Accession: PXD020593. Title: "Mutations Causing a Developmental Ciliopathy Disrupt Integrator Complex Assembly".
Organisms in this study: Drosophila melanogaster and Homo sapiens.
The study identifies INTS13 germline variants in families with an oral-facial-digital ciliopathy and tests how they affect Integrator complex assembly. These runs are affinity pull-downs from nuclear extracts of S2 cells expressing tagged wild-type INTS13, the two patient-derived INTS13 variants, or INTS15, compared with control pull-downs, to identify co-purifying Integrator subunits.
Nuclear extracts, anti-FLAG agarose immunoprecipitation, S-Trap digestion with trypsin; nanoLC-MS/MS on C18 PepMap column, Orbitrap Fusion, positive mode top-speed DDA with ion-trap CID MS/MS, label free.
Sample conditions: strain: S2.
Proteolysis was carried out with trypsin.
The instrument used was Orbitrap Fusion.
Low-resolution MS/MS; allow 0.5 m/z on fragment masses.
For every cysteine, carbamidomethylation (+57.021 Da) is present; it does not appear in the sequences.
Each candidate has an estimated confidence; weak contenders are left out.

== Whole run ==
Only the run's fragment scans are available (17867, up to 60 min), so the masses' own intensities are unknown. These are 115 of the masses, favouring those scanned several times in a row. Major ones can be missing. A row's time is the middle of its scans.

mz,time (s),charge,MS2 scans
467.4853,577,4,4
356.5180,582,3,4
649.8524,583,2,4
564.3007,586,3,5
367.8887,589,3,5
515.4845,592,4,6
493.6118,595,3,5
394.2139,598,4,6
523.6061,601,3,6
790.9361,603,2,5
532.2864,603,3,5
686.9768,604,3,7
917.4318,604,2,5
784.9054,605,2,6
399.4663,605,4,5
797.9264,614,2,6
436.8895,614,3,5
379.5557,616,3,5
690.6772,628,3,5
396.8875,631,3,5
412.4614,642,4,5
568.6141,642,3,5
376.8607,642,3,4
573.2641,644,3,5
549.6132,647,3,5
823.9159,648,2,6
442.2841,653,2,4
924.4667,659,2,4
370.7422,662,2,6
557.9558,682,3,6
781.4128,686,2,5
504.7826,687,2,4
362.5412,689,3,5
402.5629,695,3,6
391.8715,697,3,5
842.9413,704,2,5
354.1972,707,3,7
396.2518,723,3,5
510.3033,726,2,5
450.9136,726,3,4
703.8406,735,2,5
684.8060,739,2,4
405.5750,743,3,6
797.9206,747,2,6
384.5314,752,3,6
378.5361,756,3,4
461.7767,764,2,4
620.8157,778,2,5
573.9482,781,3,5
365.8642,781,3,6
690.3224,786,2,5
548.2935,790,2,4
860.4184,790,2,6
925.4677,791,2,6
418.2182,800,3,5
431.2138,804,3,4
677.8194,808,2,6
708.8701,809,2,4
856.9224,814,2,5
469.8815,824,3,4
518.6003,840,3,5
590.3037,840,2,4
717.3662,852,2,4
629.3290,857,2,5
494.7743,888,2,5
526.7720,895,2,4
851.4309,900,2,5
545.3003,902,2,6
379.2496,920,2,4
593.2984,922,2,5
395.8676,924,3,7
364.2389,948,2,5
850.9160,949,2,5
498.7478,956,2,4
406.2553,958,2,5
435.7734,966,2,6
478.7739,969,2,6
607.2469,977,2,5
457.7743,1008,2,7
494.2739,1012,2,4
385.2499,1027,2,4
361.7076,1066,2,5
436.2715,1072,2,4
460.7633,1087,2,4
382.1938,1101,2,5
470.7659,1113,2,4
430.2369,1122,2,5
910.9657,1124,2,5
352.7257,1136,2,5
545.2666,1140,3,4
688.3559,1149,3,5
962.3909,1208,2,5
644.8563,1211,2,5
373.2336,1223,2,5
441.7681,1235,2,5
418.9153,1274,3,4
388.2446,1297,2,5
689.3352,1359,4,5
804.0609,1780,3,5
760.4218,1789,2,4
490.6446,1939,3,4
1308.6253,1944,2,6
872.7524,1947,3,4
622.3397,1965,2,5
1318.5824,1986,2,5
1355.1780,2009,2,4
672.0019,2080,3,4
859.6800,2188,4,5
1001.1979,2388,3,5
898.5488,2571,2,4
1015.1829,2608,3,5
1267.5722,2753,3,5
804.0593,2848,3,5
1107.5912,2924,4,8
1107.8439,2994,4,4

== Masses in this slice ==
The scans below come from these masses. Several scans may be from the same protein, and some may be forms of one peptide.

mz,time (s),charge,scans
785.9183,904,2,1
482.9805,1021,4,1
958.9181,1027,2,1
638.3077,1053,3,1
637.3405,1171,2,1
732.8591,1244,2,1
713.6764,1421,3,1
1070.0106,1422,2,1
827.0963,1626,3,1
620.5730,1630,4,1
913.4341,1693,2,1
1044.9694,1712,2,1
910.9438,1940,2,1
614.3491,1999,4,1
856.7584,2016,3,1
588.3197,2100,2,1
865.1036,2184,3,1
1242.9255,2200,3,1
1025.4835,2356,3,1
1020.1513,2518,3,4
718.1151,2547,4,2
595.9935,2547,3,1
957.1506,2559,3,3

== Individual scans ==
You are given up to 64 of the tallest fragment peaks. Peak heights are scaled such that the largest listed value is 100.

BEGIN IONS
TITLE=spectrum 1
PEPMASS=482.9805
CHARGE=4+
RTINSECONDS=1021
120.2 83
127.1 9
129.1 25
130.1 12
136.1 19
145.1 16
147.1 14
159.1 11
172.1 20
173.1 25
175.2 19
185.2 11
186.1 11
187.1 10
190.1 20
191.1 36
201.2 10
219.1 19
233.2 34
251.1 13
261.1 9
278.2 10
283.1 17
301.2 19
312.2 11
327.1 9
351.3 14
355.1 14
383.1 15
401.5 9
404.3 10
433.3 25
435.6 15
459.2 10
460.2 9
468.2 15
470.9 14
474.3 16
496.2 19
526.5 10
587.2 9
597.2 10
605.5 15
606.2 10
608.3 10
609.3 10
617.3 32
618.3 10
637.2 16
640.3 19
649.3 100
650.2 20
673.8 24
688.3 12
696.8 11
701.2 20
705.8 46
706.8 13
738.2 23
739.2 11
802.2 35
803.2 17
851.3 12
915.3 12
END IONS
Best match: N[Deamidated]GQAFLSGTHLTGGGAM[Oxidation]HR
Conf.: probable, 85%
Other contenders: NGQ[Deamidated]AFLSGTHLTGGGAM[Oxidation]HR [unlikely, 5%]
Fragment assignments for the leading candidate: {"649.3": "y13++", "120.2": "imm(F)", "705.8": "y14++", "802.2": "y8", "173.1": "b2", "301.2": "b3", "175.2": "y1", "803.2": "y8 iso1", "283.1": "b3-H2O", "145.1": "a2", "355.1": "b4-NH3", "312.2": "y2", "459.2": "y3", "587.2": "y5"}

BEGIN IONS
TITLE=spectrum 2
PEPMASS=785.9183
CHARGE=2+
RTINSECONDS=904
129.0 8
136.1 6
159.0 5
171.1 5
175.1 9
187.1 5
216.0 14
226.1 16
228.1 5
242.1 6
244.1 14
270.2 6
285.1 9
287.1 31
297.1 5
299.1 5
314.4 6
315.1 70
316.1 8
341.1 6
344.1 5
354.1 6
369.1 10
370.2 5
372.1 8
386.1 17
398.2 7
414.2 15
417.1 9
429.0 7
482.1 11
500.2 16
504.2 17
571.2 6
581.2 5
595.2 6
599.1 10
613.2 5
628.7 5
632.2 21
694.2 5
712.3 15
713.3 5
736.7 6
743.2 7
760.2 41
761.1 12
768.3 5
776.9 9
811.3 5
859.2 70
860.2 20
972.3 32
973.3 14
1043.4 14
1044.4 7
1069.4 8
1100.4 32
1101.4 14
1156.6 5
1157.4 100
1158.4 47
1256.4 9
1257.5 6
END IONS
Best match: VSGAVGGAIVQQSGANR
Conf.: confident, 99%
Fragment assignments: {"1157.4": "y12", "859.2": "y8", "315.1": "b4", "1158.4": "y12 iso1", "760.2": "y7", "972.3": "y9", "1100.4": "y11", "287.1": "a4", "632.2": "y6", "860.2": "y8 iso1", "504.2": "y5", "386.1": "a5", "226.1": "b3-H2O", "500.2": "a7", "712.3": "b9", "414.2": "b5", "244.1": "b3", "1043.4": "y10", "973.3": "y9 iso1", "216.0": "a3", "1101.4": "y11 iso1", "761.1": "y7 iso1", "599.1": "b8", "1256.4": "y13", "776.9": "p-H2O++", "175.1": "y1", "417.1": "y4", "1044.4": "y10 iso1", "743.2": "y7-NH3", "1257.5": "y13 iso1", "571.2": "a8", "159.0": "a2", "581.2": "b8-H2O", "297.1": "b4-H2O", "187.1": "b2", "811.3": "b10", "628.7": "y13++", "694.2": "b9-H2O", "713.3": "b9 iso1"}

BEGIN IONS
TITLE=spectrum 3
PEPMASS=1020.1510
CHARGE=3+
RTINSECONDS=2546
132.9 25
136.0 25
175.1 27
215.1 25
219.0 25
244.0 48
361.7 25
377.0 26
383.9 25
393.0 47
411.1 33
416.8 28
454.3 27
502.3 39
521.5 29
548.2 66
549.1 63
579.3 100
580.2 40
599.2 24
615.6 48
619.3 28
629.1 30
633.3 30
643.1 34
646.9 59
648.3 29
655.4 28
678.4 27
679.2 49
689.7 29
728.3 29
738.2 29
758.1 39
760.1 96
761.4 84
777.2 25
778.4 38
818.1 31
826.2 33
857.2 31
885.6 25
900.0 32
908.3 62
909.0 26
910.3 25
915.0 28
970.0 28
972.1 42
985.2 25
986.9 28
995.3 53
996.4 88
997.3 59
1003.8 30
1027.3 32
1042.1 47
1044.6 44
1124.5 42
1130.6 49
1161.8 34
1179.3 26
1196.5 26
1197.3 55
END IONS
Best match: IGDYVLVDPSAEEEVCSTVSMVVSVSMR
Conf.: probable, 90%
Fragment assignments: {"579.3": "y5", "760.1": "b7", "548.2": "b5", "908.3": "y8", "995.3": "y9", "1130.6": "b11", "393.0": "y3", "580.2": "y5 iso1", "678.4": "y6", "175.1": "y1", "777.2": "y7", "136.0": "imm(Y)"}

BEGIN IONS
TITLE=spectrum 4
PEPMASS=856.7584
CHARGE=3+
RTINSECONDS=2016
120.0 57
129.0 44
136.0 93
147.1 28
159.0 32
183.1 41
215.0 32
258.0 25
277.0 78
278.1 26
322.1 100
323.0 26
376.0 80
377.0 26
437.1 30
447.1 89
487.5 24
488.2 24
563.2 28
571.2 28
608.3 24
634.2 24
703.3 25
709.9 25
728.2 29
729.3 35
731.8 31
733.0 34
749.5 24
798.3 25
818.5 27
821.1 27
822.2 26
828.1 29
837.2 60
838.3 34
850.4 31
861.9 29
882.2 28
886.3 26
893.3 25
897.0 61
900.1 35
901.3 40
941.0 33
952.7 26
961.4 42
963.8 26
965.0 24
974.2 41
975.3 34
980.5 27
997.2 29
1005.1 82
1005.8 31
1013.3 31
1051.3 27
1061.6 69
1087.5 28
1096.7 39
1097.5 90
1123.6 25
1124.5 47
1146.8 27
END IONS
Best match: [Acetyl]-AYVALSEAEKTYILHGVEDDFR
Conf.: confident, 99%
Fragment assignments: {"322.1": "y2", "136.0": "imm(Y)", "1097.5": "y19++", "447.1": "b4", "1005.1": "y17++", "376.0": "b3", "277.0": "b2", "1061.6": "y18++", "897.0": "y15++", "837.2": "y7", "120.0": "imm(F)", "961.4": "y16++", "974.2": "y8", "838.3": "y7 iso1", "733.0": "y12++", "731.8": "y19+++", "437.1": "y3", "861.9": "y14++", "1087.5": "y9 or b10-NH3", "1146.8": "y20++", "377.0": "b3 iso1", "886.3": "b16-NH3++ or b16-H2O++", "798.3": "b14++"}

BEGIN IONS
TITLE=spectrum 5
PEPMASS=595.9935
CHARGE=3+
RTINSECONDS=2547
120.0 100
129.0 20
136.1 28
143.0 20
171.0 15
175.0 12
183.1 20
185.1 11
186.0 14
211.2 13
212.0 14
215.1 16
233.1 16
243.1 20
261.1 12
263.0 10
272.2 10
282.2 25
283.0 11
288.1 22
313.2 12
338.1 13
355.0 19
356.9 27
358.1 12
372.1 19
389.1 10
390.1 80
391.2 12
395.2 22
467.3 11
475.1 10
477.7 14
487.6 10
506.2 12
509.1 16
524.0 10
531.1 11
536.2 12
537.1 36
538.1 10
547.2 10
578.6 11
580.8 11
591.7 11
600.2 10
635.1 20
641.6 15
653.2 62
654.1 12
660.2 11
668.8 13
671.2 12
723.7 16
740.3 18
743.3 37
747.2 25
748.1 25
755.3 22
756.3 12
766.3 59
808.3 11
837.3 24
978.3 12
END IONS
Best match: LEEPIALAPIPYEFIA
Conf.: probable, 90%
Fragment assignments: {"120.0": "imm(F)", "653.2": "b6", "766.3": "b7", "136.1": "imm(Y)", "837.3": "b8", "243.1": "b2", "372.1": "b3", "654.1": "b6 iso1"}

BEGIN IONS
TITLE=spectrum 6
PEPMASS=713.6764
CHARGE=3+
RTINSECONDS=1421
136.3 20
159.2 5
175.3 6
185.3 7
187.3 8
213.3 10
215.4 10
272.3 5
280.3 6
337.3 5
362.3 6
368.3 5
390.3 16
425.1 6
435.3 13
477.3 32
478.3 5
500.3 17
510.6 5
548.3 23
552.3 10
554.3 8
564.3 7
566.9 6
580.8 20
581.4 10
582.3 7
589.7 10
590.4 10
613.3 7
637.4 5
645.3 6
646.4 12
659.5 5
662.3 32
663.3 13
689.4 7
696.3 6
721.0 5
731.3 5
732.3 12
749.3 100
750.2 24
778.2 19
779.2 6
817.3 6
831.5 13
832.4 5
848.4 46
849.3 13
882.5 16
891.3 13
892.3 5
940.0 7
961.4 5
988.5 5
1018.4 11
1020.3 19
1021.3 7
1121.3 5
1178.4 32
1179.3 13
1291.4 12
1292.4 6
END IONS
Best match: DYRPMDLETGLVSNASGSAR
Conf.: confident, 99%
Fragment assignments: {"749.3": "y8", "848.4": "y9", "1178.4": "b10", "477.3": "y5", "662.3": "y7", "750.2": "y8 iso1", "548.3": "y6", "580.8": "b10-H2O++", "136.3": "imm(Y)", "1020.3": "b8", "778.2": "b6", "390.3": "y4", "891.3": "b7", "435.3": "b3", "1179.3": "b10 iso1", "849.3": "y9 iso1", "831.5": "y9-NH3 or b15++", "732.3": "y8-NH3", "646.4": "b11++", "1291.4": "b11", "1018.4": "y11", "589.7": "b10++", "1021.3": "b8 iso1", "1292.4": "b11 iso1", "779.2": "b6 iso1", "961.4": "y10", "1121.3": "b9", "478.3": "y5 iso1", "510.6": "b8++", "731.3": "y8-H2O", "892.3": "b7 iso1", "637.4": "b11-H2O++"}

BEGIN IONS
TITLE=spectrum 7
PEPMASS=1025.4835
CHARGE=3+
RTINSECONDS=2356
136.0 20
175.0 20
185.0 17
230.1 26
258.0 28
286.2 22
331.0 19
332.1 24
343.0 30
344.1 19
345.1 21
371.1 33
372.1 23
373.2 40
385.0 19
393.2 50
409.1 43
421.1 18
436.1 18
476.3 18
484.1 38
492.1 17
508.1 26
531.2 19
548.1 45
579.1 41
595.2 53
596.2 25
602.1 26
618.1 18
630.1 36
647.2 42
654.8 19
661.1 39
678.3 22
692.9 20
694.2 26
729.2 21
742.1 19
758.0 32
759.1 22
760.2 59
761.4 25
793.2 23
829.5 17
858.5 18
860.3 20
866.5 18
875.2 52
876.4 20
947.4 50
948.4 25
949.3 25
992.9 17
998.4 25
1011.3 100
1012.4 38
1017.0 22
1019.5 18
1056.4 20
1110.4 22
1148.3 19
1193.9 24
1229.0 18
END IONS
Compared with scan 3, this peptide measures about 16.00 Da heavier. Recurring here: that scan's b5, b7 and y1. Shifted by that mass: scan 3's y3 to 409.1, y5 to 595.2, y6 to 694.2, y7 to 793.2, y9 to 1011.3.
Best match: IGDYVLVDPSAEEEVCSTVSMVVSVSM[Oxidation]R
Conf.: possible, 55%
Other contenders: IGDYVLVDPSAEEEVCSTVSM[Oxidation]VVSVSMR [unlikely, 35%]
Fragment assignments for the leading candidate: {"1011.3": "y9", "760.2": "b7", "595.2": "y5", "875.2": "b8", "548.1": "b5", "409.1": "y3", "661.1": "b6", "1012.4": "y9 iso1", "258.0": "a3", "694.2": "y6", "508.1": "y4", "761.4": "b7 iso1", "596.2": "y5 iso1", "793.2": "y7", "286.2": "b3", "1110.4": "y10", "136.0": "imm(Y)", "175.0": "y1", "1019.5": "p-H2O+++"}

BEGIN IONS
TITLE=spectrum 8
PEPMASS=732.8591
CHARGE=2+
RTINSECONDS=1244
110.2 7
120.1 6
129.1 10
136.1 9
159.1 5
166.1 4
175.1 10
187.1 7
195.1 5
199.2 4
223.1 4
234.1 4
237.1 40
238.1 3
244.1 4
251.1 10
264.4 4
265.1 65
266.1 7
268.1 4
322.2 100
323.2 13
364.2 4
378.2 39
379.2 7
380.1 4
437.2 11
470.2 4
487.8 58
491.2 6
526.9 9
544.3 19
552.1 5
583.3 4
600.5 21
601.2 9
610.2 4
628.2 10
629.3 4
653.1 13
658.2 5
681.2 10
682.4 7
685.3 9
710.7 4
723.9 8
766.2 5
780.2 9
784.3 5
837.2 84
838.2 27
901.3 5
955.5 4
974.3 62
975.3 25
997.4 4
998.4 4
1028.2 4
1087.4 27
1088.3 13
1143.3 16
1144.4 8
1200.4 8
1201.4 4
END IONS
Compared with scan 4, the neutral mass is about 1103.55 Da lighter. The peaks in common include scan 4's y2, y3, y7 and y8.
Best match: TYILHGVEDDFR
Conf.: confident, 99%
Fragment assignments: {"322.2": "y2", "837.2": "y7", "265.1": "b2", "974.3": "y8", "487.8": "y8++", "237.1": "a2", "378.2": "b3", "838.2": "y7 iso1", "1087.4": "y9", "975.3": "y8 iso1", "544.3": "y9++", "1143.3": "b10", "1088.3": "y9 iso1", "437.2": "y3", "628.2": "b5", "175.1": "y1", "681.2": "y5", "780.2": "y6", "685.3": "b6", "136.1": "imm(Y)", "1144.4": "b10 iso1", "723.9": "p-H2O++", "1200.4": "y10", "379.2": "b3 iso1", "491.2": "b4", "120.1": "imm(F)", "552.1": "y4", "766.2": "b7-H2O", "784.3": "b7", "1028.2": "b9", "629.3": "b5 iso1", "610.2": "b5-H2O", "1201.4": "y10 iso1"}

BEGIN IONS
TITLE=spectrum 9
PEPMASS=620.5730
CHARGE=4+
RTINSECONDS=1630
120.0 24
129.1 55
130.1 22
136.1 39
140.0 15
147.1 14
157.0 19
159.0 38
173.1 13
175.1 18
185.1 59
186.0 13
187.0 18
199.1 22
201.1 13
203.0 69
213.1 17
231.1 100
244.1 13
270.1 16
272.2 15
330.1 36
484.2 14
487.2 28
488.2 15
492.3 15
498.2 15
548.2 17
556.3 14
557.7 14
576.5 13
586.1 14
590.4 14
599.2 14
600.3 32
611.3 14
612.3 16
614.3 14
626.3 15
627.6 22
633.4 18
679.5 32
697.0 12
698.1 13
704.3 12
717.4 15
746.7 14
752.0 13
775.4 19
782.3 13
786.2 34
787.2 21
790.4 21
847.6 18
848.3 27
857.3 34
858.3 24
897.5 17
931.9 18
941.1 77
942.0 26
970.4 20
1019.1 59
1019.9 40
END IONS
Best match: TEVIGVSVDSHFTHLAWINTPR
Conf.: confident, 99%
Fragment assignments: {"231.1": "b2", "941.1": "y16++", "203.0": "a2", "1019.1": "y18++", "159.0": "imm(W)", "330.1": "b3", "857.3": "y7", "786.2": "y6", "600.3": "y5", "487.2": "y4", "848.3": "y14++", "858.3": "y7 iso1", "120.0": "imm(F)", "787.2": "y6 iso1", "790.4": "y13++", "970.4": "y8", "157.0": "y1-H2O", "847.6": "b16++", "187.0": "y3++", "175.1": "y1", "897.5": "y15++", "272.2": "y2", "599.2": "b6", "244.1": "y4++"}

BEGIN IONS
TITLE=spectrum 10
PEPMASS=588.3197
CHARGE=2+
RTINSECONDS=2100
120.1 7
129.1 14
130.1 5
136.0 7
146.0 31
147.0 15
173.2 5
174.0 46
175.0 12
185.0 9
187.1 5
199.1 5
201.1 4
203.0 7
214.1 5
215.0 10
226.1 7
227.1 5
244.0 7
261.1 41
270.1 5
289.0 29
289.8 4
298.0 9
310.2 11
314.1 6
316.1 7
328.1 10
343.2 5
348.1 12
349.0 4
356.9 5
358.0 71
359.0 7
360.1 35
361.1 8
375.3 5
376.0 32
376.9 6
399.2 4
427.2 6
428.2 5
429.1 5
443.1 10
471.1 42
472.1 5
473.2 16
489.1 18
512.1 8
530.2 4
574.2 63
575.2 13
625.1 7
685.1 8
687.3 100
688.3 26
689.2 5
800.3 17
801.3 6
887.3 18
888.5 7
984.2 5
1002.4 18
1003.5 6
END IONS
Best match: [Acetyl]-MDSLITIVNK
Conf.: confident, 99%
Fragment assignments: {"687.3": "y6", "358.0": "b3-H2O", "574.2": "y5", "174.0": "b1", "471.1": "b4-H2O", "261.1": "y2", "360.1": "y3", "376.0": "b3", "146.0": "a1", "289.0": "b2", "688.3": "y6 iso1", "887.3": "y8 or a8", "489.1": "b4", "1002.4": "y9", "800.3": "y7", "473.2": "y4", "147.0": "y1", "129.1": "y1-H2O", "575.2": "y5 iso1", "348.1": "a3", "361.1": "y3 iso1", "685.1": "b6-H2O", "359.0": "b3-H2O iso1", "244.0": "y2-NH3", "1003.5": "y9 iso1", "376.9": "b3 iso1", "801.3": "y7 iso1"}

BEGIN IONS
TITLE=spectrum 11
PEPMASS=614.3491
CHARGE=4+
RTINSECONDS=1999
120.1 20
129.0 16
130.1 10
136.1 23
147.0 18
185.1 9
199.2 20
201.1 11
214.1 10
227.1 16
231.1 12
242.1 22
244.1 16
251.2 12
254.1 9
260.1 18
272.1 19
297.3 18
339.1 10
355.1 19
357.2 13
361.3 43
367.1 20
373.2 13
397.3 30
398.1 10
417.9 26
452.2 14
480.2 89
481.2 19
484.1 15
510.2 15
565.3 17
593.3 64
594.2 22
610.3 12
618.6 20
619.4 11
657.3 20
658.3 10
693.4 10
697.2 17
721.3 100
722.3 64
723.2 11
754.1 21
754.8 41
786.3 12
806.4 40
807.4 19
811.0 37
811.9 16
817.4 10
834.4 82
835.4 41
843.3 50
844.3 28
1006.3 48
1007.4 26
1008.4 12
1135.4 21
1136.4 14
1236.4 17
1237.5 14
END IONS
Best match: RPLILQLIN[Deamidated]GVTEYGEFLHIK
Conf.: probable, 85%
Fragment assignments: {"721.3": "b6", "480.2": "b4", "834.4": "b7", "593.3": "b5", "843.3": "y7", "1006.3": "y8", "361.3": "b6++", "754.8": "y13++", "835.4": "b7 iso1", "806.4": "b14++", "811.0": "y14++", "397.3": "y3", "844.3": "y7 iso1", "1007.4": "y8 iso1", "417.9": "b7++", "136.1": "imm(Y)", "594.2": "b5 iso1", "1135.4": "y9", "120.1": "imm(F)", "618.6": "y10++", "657.3": "y5", "367.1": "b3", "199.2": "y3++", "481.2": "b4 iso1", "147.0": "y1", "260.1": "y2", "297.3": "b5++", "565.3": "a5", "1236.4": "y10", "129.0": "a1", "510.2": "y4", "1136.4": "y9 iso1", "452.2": "a4", "1237.5": "y10 iso1", "786.3": "y6", "693.4": "a6", "398.1": "y3 iso1", "658.3": "y5 iso1", "339.1": "a3", "817.4": "b7-NH3", "254.1": "b2"}

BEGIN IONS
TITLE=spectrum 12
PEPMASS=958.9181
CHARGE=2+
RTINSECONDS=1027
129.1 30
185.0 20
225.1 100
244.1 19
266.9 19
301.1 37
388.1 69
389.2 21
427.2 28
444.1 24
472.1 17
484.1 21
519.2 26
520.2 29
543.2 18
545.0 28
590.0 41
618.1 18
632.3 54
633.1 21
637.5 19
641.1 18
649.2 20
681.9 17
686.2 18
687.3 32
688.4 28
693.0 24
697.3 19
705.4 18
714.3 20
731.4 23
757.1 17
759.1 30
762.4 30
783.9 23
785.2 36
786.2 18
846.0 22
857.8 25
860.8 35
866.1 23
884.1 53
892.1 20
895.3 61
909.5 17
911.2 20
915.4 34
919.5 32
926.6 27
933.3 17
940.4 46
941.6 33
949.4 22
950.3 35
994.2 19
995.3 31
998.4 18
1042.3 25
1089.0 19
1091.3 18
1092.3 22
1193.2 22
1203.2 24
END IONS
Best match: SHYMAMSDQSFPSTTAR
Conf.: confident, 99%
Fragment assignments: {"225.1": "b2", "388.1": "b3", "632.3": "y6", "950.3": "p-H2O++", "915.4": "y16++", "519.2": "b4", "633.1": "y6 iso1", "389.2": "b3 iso1"}

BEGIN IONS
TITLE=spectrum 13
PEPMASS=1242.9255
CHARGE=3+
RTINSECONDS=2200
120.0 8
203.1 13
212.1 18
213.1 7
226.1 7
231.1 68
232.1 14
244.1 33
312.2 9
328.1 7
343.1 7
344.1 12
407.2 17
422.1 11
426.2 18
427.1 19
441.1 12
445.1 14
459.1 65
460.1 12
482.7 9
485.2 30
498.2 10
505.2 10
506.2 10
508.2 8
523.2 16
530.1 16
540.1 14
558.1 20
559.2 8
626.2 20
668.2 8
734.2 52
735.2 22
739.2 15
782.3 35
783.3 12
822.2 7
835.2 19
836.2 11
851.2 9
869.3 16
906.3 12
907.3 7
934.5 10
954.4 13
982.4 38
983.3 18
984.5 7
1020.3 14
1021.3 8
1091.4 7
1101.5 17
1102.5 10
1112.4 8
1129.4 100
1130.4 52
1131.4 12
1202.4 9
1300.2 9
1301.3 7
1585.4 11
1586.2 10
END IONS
Best match: TEIDVPNPLTPEFGKLEFFVDCSANATPEFEGR
Conf.: probable, 90%
Fragment assignments: {"231.1": "b2", "459.1": "b4", "734.2": "y6", "735.2": "y6 iso1", "558.1": "b5", "835.2": "y7", "530.1": "a5", "540.1": "b5-H2O", "1020.3": "y9", "954.4": "y25+++", "203.1": "a2", "460.1": "b4 iso1", "441.1": "b4-H2O", "344.1": "b3", "906.3": "y8", "1585.4": "y28++", "836.2": "y7 iso1", "120.0": "imm(F)", "508.2": "y4", "1021.3": "y9 iso1", "559.2": "b5 iso1", "1091.4": "y10", "328.1": "b6++", "343.1": "y3-H2O", "907.3": "y8 iso1"}

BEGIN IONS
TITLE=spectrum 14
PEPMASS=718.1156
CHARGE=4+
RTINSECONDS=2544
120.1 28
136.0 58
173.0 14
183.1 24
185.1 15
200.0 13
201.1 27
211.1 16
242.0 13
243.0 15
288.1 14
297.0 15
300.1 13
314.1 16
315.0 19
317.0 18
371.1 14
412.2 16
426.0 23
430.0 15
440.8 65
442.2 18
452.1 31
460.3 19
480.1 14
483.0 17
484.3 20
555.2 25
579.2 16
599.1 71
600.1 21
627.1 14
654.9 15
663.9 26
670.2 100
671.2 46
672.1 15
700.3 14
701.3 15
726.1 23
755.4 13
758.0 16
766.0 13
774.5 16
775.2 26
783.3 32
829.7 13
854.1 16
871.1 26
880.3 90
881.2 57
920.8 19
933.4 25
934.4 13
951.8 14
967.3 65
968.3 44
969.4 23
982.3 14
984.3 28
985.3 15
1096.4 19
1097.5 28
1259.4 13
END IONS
Best match: GGSDLAQELILSLQNAYESPLAFNYR
Conf.: confident, 99%
Fragment assignments: {"670.2": "y5", "880.3": "y7", "599.1": "y4", "967.3": "y8", "440.8": "y7++", "136.0": "imm(Y)", "881.2": "y7 iso1", "671.2": "y5 iso1", "968.3": "y8 iso1", "783.3": "y6", "452.1": "y3", "120.1": "imm(F)", "1097.5": "b11", "984.3": "b10", "871.1": "b9", "600.1": "y4 iso1", "484.3": "y8++", "1096.4": "y9", "317.0": "b4", "483.0": "b6-H2O", "985.3": "b10 iso1", "430.0": "b5", "951.8": "b18++", "300.1": "y4++", "1259.4": "y10"}

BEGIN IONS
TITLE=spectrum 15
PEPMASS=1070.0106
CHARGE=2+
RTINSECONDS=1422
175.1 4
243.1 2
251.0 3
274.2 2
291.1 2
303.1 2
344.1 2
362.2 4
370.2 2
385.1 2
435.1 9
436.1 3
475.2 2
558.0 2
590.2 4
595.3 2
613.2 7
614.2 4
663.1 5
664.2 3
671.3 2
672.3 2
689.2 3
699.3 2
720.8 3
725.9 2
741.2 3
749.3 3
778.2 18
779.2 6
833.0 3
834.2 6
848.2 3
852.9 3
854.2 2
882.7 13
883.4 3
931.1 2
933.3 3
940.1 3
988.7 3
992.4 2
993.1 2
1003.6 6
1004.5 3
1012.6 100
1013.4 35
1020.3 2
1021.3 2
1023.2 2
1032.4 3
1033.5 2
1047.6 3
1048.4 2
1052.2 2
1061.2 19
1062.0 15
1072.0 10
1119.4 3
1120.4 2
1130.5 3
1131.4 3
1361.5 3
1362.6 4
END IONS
The same neutral mass as scan 6, at another charge and at about the same time. Shared peaks include that scan's b3, b6, b8, y8 and y9.
Best match: DYRPMDLETGLVSNASGSAR
Conf.: confident, 99%
Fragment assignments: {"1012.6": "y19++", "1061.2": "p-H2O++", "778.2": "b6", "435.1": "b3", "779.2": "b6 iso1", "663.1": "b5", "1362.6": "a12", "175.1": "y1", "1119.4": "y12", "1361.5": "y14", "251.0": "a2", "749.3": "y8", "436.1": "b3 iso1", "848.2": "y9", "852.9": "y17++", "992.4": "a8", "1020.3": "b8", "1120.4": "y12 iso1"}

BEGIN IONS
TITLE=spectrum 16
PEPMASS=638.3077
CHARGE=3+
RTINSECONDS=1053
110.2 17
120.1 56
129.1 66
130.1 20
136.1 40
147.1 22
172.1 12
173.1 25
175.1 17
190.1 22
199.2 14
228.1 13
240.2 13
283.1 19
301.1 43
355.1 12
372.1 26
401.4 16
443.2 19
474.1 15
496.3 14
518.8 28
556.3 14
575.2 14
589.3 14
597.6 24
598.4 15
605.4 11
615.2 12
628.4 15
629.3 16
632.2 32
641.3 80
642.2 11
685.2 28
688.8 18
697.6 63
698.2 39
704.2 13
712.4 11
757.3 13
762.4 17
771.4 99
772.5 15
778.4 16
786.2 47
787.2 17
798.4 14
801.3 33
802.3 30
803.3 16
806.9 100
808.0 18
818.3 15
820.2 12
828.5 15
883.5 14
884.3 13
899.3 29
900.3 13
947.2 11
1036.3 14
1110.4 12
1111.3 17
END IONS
Compared with scan 1, the neutral mass is about 15.99 Da lighter. Recurring here: that scan's b2, b3 and y1. Shifted by that mass, divided by the ion's charge: scan 1's y3 to 443.2, y8 to 786.2, y13++ to 641.3, y14++ to 697.6.
Best match: N[Deamidated]GQAFLSGTHLTGGGAMHR
Conf.: probable, 90%
Fragment assignments: {"806.9": "y16++", "771.4": "y15++", "641.3": "y13++", "697.6": "y14++", "120.1": "imm(F)", "786.2": "y8", "301.1": "b3", "801.3": "b17++", "632.2": "b6", "899.3": "y9 or y18++", "518.8": "y10++", "685.2": "y7", "372.1": "b4", "173.1": "b2", "443.2": "y3", "283.1": "b3-H2O", "110.2": "imm(H)", "175.1": "y1", "787.2": "y8 iso1", "628.4": "y6", "1036.3": "y10", "615.2": "b6-NH3 or b12++", "355.1": "b4-NH3"}

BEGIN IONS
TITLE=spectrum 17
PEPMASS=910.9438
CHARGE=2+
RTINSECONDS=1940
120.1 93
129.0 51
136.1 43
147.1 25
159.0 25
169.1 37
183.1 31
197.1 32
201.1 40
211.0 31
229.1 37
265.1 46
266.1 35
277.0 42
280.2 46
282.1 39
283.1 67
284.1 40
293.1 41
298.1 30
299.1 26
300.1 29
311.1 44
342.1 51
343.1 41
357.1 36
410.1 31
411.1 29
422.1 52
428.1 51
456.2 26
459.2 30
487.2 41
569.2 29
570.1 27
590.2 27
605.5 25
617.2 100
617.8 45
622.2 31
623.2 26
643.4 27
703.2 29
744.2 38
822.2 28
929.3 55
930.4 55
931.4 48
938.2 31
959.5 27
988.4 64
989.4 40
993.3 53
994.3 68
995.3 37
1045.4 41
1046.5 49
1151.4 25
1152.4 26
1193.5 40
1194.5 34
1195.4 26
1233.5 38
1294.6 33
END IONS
Best match: EYFETYGEVLMAQIK
Conf.: confident, 99%
Fragment assignments: {"120.1": "imm(F)", "988.4": "y9", "422.1": "b3-H2O", "129.0": "y1-H2O", "931.4": "y8", "265.1": "a2", "136.1": "imm(Y)", "293.1": "b2", "989.4": "y9 iso1", "459.2": "y4", "569.2": "b4", "703.2": "y6", "590.2": "y5", "147.1": "y1", "1151.4": "y10"}

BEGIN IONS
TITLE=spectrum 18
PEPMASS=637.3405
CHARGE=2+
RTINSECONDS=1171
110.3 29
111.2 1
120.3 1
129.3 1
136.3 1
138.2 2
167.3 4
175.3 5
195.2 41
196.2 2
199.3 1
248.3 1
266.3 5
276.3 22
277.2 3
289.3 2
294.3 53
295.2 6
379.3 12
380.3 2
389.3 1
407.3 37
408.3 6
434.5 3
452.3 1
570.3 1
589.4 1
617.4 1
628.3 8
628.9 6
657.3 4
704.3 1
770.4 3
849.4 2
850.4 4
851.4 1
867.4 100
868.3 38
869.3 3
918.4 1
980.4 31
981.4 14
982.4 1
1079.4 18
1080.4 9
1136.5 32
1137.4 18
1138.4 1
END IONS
Best match: HGVIPLSTYMR
Conf.: confident, 99%
Fragment assignments: {"867.4": "y7", "294.3": "b3", "195.2": "b2", "868.3": "y7 iso1", "407.3": "b4", "1136.5": "y10", "980.4": "y8", "276.3": "b3-H2O", "1137.4": "y10 iso1", "1079.4": "y9", "981.4": "y8 iso1", "379.3": "a4", "1080.4": "y9 iso1", "628.3": "p-H2O++", "408.3": "b4 iso1", "175.3": "y1", "266.3": "a3", "850.4": "y7-NH3", "657.3": "y5", "167.3": "a2", "434.5": "y7++", "770.4": "y6", "851.4": "y7-NH3 iso1", "570.3": "y4", "617.4": "b6"}

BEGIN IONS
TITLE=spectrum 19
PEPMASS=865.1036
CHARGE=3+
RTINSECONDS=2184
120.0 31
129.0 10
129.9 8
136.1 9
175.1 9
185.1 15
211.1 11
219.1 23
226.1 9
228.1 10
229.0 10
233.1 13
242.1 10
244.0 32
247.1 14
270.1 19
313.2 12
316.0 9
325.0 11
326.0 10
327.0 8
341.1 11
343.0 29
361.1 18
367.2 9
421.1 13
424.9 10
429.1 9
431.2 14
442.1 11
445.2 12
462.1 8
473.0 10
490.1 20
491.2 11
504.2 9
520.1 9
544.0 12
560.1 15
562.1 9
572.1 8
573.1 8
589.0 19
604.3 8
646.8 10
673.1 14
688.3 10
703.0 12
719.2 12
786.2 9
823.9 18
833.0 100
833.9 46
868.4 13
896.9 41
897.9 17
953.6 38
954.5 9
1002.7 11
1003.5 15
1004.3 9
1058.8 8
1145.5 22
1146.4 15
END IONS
Best match: FVNEVVIGAPYCVTEELLEHFK
Conf.: confident, 99%
Fragment assignments: {"833.0": "y13++", "896.9": "y15++", "953.6": "y16++", "120.0": "imm(F)", "343.0": "b3-H2O", "219.1": "a2", "1145.5": "y9", "490.1": "b4", "361.1": "b3", "560.1": "y4", "1146.4": "y9 iso1", "247.1": "b2", "673.1": "y5", "431.2": "y3", "868.4": "y14++", "703.0": "y11++", "688.3": "b6", "129.0": "y1-H2O", "136.1": "imm(Y)", "786.2": "y6", "462.1": "a4", "572.1": "b5-NH3"}

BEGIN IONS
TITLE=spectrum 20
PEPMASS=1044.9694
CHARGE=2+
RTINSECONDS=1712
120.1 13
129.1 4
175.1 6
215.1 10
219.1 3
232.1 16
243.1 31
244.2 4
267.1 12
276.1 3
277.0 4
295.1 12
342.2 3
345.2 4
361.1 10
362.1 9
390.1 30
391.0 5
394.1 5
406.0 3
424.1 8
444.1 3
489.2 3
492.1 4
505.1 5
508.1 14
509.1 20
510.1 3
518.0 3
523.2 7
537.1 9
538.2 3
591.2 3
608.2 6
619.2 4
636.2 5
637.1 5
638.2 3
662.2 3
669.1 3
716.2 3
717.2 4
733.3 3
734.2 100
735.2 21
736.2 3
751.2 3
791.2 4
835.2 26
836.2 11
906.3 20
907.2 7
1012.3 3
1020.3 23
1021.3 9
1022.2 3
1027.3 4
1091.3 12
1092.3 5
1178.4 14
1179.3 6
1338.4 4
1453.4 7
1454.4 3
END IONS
Relative to scan 13, this peptide measures about 1637.83 Da lighter. Recurring here: scan 13's y4, y6, y7, y8, y9 and y10.
Best match: LEFFVDCSANATPEFEGR
Conf.: confident, 99%
Fragment assignments: {"734.2": "y6", "243.1": "b2", "390.1": "b3", "835.2": "y7", "1020.3": "y9", "735.2": "y6 iso1", "509.1": "a4", "906.3": "y8", "232.1": "y2", "1178.4": "y11", "508.1": "y4", "120.1": "imm(F)", "1091.3": "y10", "836.2": "y7 iso1", "215.1": "a2", "361.1": "y3", "1021.3": "y9 iso1", "537.1": "b4", "907.2": "y8 iso1", "1453.4": "y13", "608.2": "a5", "175.1": "y1", "1179.3": "y11 iso1", "391.0": "b3 iso1", "1092.3": "y10 iso1", "637.1": "y5", "636.2": "b5", "717.2": "y6-NH3", "716.2": "y6-H2O", "751.2": "b6", "1454.4": "y13 iso1", "538.2": "b4 iso1", "733.3": "b6-H2O"}

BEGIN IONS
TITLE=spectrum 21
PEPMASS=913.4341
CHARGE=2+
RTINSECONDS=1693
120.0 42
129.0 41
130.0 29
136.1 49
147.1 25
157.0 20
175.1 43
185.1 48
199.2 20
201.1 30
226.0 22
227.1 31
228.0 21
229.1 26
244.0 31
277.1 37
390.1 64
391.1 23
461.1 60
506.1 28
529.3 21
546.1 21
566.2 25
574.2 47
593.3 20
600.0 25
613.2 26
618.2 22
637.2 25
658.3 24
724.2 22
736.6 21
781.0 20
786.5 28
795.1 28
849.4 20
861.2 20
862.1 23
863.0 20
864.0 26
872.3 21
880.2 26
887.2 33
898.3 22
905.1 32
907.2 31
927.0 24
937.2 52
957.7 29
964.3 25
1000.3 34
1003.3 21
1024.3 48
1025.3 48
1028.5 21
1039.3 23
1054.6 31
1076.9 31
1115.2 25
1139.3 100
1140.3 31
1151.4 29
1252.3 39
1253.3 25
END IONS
Best match: AIFELIDSGNEMTTER
Conf.: confident, 99%
Fragment assignments: {"1139.3": "y10", "461.1": "b4", "937.2": "y8", "185.1": "b2", "1024.3": "y9", "574.2": "b5", "175.1": "y1", "120.0": "imm(F)", "1252.3": "y11", "905.1": "p-NH3++", "1140.3": "y10 iso1", "506.1": "y4", "880.2": "y7", "1253.3": "y11 iso1", "637.2": "y5", "546.1": "a5", "157.0": "a2"}

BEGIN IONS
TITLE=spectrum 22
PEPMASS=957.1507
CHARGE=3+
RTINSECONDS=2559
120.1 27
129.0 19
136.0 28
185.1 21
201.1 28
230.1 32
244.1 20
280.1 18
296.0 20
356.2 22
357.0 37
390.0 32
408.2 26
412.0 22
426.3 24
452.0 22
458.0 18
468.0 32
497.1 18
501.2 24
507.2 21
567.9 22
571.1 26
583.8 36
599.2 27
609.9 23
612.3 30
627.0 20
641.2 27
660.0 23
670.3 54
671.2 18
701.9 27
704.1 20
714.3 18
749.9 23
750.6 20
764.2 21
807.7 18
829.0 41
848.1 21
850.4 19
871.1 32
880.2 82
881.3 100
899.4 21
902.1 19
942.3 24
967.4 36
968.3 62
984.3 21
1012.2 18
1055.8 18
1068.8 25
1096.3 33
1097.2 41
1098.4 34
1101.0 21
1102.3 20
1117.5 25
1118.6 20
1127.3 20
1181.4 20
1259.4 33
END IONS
Same neutral mass as scan 14, at another charge and at about the same time. The peaks in common include that scan's b11, y3, y4, y5, y7, y8, y9 and y10.
Best match: GGSDLAQELILSLQNAYESPLAFNYR
Conf.: probable, 90%
Fragment assignments: {"880.2": "y7", "670.3": "y5", "1097.2": "b11", "967.4": "y8", "1098.4": "b11 iso1", "1259.4": "y10", "1096.3": "y9", "871.1": "b9", "136.0": "imm(Y)", "599.2": "y4", "120.1": "imm(F)", "501.2": "b6", "412.0": "b5-H2O", "452.0": "y3", "984.3": "b10", "671.2": "y5 iso1"}

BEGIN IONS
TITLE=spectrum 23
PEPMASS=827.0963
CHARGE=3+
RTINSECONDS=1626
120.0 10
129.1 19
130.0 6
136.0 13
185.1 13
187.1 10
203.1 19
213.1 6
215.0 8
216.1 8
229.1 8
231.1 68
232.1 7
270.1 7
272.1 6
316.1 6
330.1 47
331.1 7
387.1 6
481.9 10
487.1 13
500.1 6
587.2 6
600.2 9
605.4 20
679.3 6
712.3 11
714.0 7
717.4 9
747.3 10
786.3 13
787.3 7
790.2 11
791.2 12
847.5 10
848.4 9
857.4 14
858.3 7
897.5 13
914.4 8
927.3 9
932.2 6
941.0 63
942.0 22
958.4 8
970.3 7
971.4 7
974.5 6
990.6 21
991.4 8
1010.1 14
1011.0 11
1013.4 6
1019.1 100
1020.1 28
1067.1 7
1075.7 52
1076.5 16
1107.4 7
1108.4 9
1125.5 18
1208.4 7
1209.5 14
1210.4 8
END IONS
The same neutral mass as scan 9, at another charge and at about the same time. Recurring here: that scan's y4, y5, y6, y7, y13++, y15++, y16++ and y18++.
Best match: TEVIGVSVDSHFTHLAWINTPR
Conf.: confident, 99%
Fragment assignments: {"1019.1": "y18++", "231.1": "b2", "941.0": "y16++", "1075.7": "y19++", "330.1": "b3", "990.6": "y17++", "203.1": "a2", "1125.5": "y20++", "1010.1": "y18-H2O++", "857.4": "y7", "897.5": "y15++", "786.3": "y6", "487.1": "y4", "790.2": "y13++", "747.3": "y12++", "187.1": "y3++", "120.0": "imm(F)", "847.5": "b16++", "717.4": "y19+++", "600.2": "y5", "787.3": "y6 iso1", "858.3": "y7 iso1", "1208.4": "y10", "500.1": "b5", "272.1": "y2", "213.1": "b2-H2O"}

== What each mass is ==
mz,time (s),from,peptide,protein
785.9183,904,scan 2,VSGAVGGAIVQQSGANR,shi
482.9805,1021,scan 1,N[Deamidated]GQAFLSGTHLTGGGAM[Oxidation]HR,Rrp42
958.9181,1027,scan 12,SHYMAMSDQSFPSTTAR,AMPdeam
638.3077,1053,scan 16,N[Deamidated]GQAFLSGTHLTGGGAMHR,Rrp42
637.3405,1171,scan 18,HGVIPLSTYMR,RpL21
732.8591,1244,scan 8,TYILHGVEDDFR,Rrp42
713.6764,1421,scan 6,DYRPMDLETGLVSNASGSAR,Rrp42
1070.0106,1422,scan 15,DYRPMDLETGLVSNASGSAR,Rrp42
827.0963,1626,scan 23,TEVIGVSVDSHFTHLAWINTPR,Prx4
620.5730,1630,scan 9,TEVIGVSVDSHFTHLAWINTPR,Prx4
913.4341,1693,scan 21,AIFELIDSGNEMTTER,Pect
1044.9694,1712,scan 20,LEFFVDCSANATPEFEGR,Rrp42
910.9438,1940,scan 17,EYFETYGEVLMAQIK,TBPH
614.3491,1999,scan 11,RPLILQLIN[Deamidated]GVTEYGEFLHIK,shi
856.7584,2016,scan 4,[Acetyl]-AYVALSEAEKTYILHGVEDDFR,Rrp42
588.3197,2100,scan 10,[Acetyl]-MDSLITIVNK,shi
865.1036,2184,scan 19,FVNEVVIGAPYCVTEELLEHFK,Pect
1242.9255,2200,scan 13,TEIDVPNPLTPEFGKLEFFVDCSANATPEFEGR,Rrp42
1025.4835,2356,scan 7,IGDYVLVDPSAEEEVCSTVSMVVSVSM[Oxidation]R (site uncertain),Rrp42
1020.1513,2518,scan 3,IGDYVLVDPSAEEEVCSTVSMVVSVSMR,Rrp42
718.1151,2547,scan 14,GGSDLAQELILSLQNAYESPLAFNYR,Rrp42
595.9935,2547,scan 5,LEEPIALAPIPYEFIA,RpL21
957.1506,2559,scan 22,GGSDLAQELILSLQNAYESPLAFNYR,Rrp42

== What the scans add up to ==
- Scans 1, 3, 4, 6, 7, 8, 13, 14, 15, 16, 20 and 22: 8 peptides of Ribosomal RNA-processing protein 42 (Rrp42, Q29QQ9). These scans cover residues 2-23, 31-50, 64-122 and 206-252 of its 296 residues.
- Scans 2, 10 and 11: 3 peptides of Dynamin (shi, P27619). These scans cover residues 1-10, 62-82 and 830-846 of its 877 residues.
- Scans 5 and 18: 2 peptides of Large ribosomal subunit protein eL21 (RpL21, Q9V9M7). These scans cover residues 22-32 and 144-159 of its 159 residues.
- Scans 19 and 21: 2 peptides of ethanolamine-phosphate cytidylyltransferase (Pect, Q9VK25). These scans cover residues 289-310 and 338-353 of its 393 residues.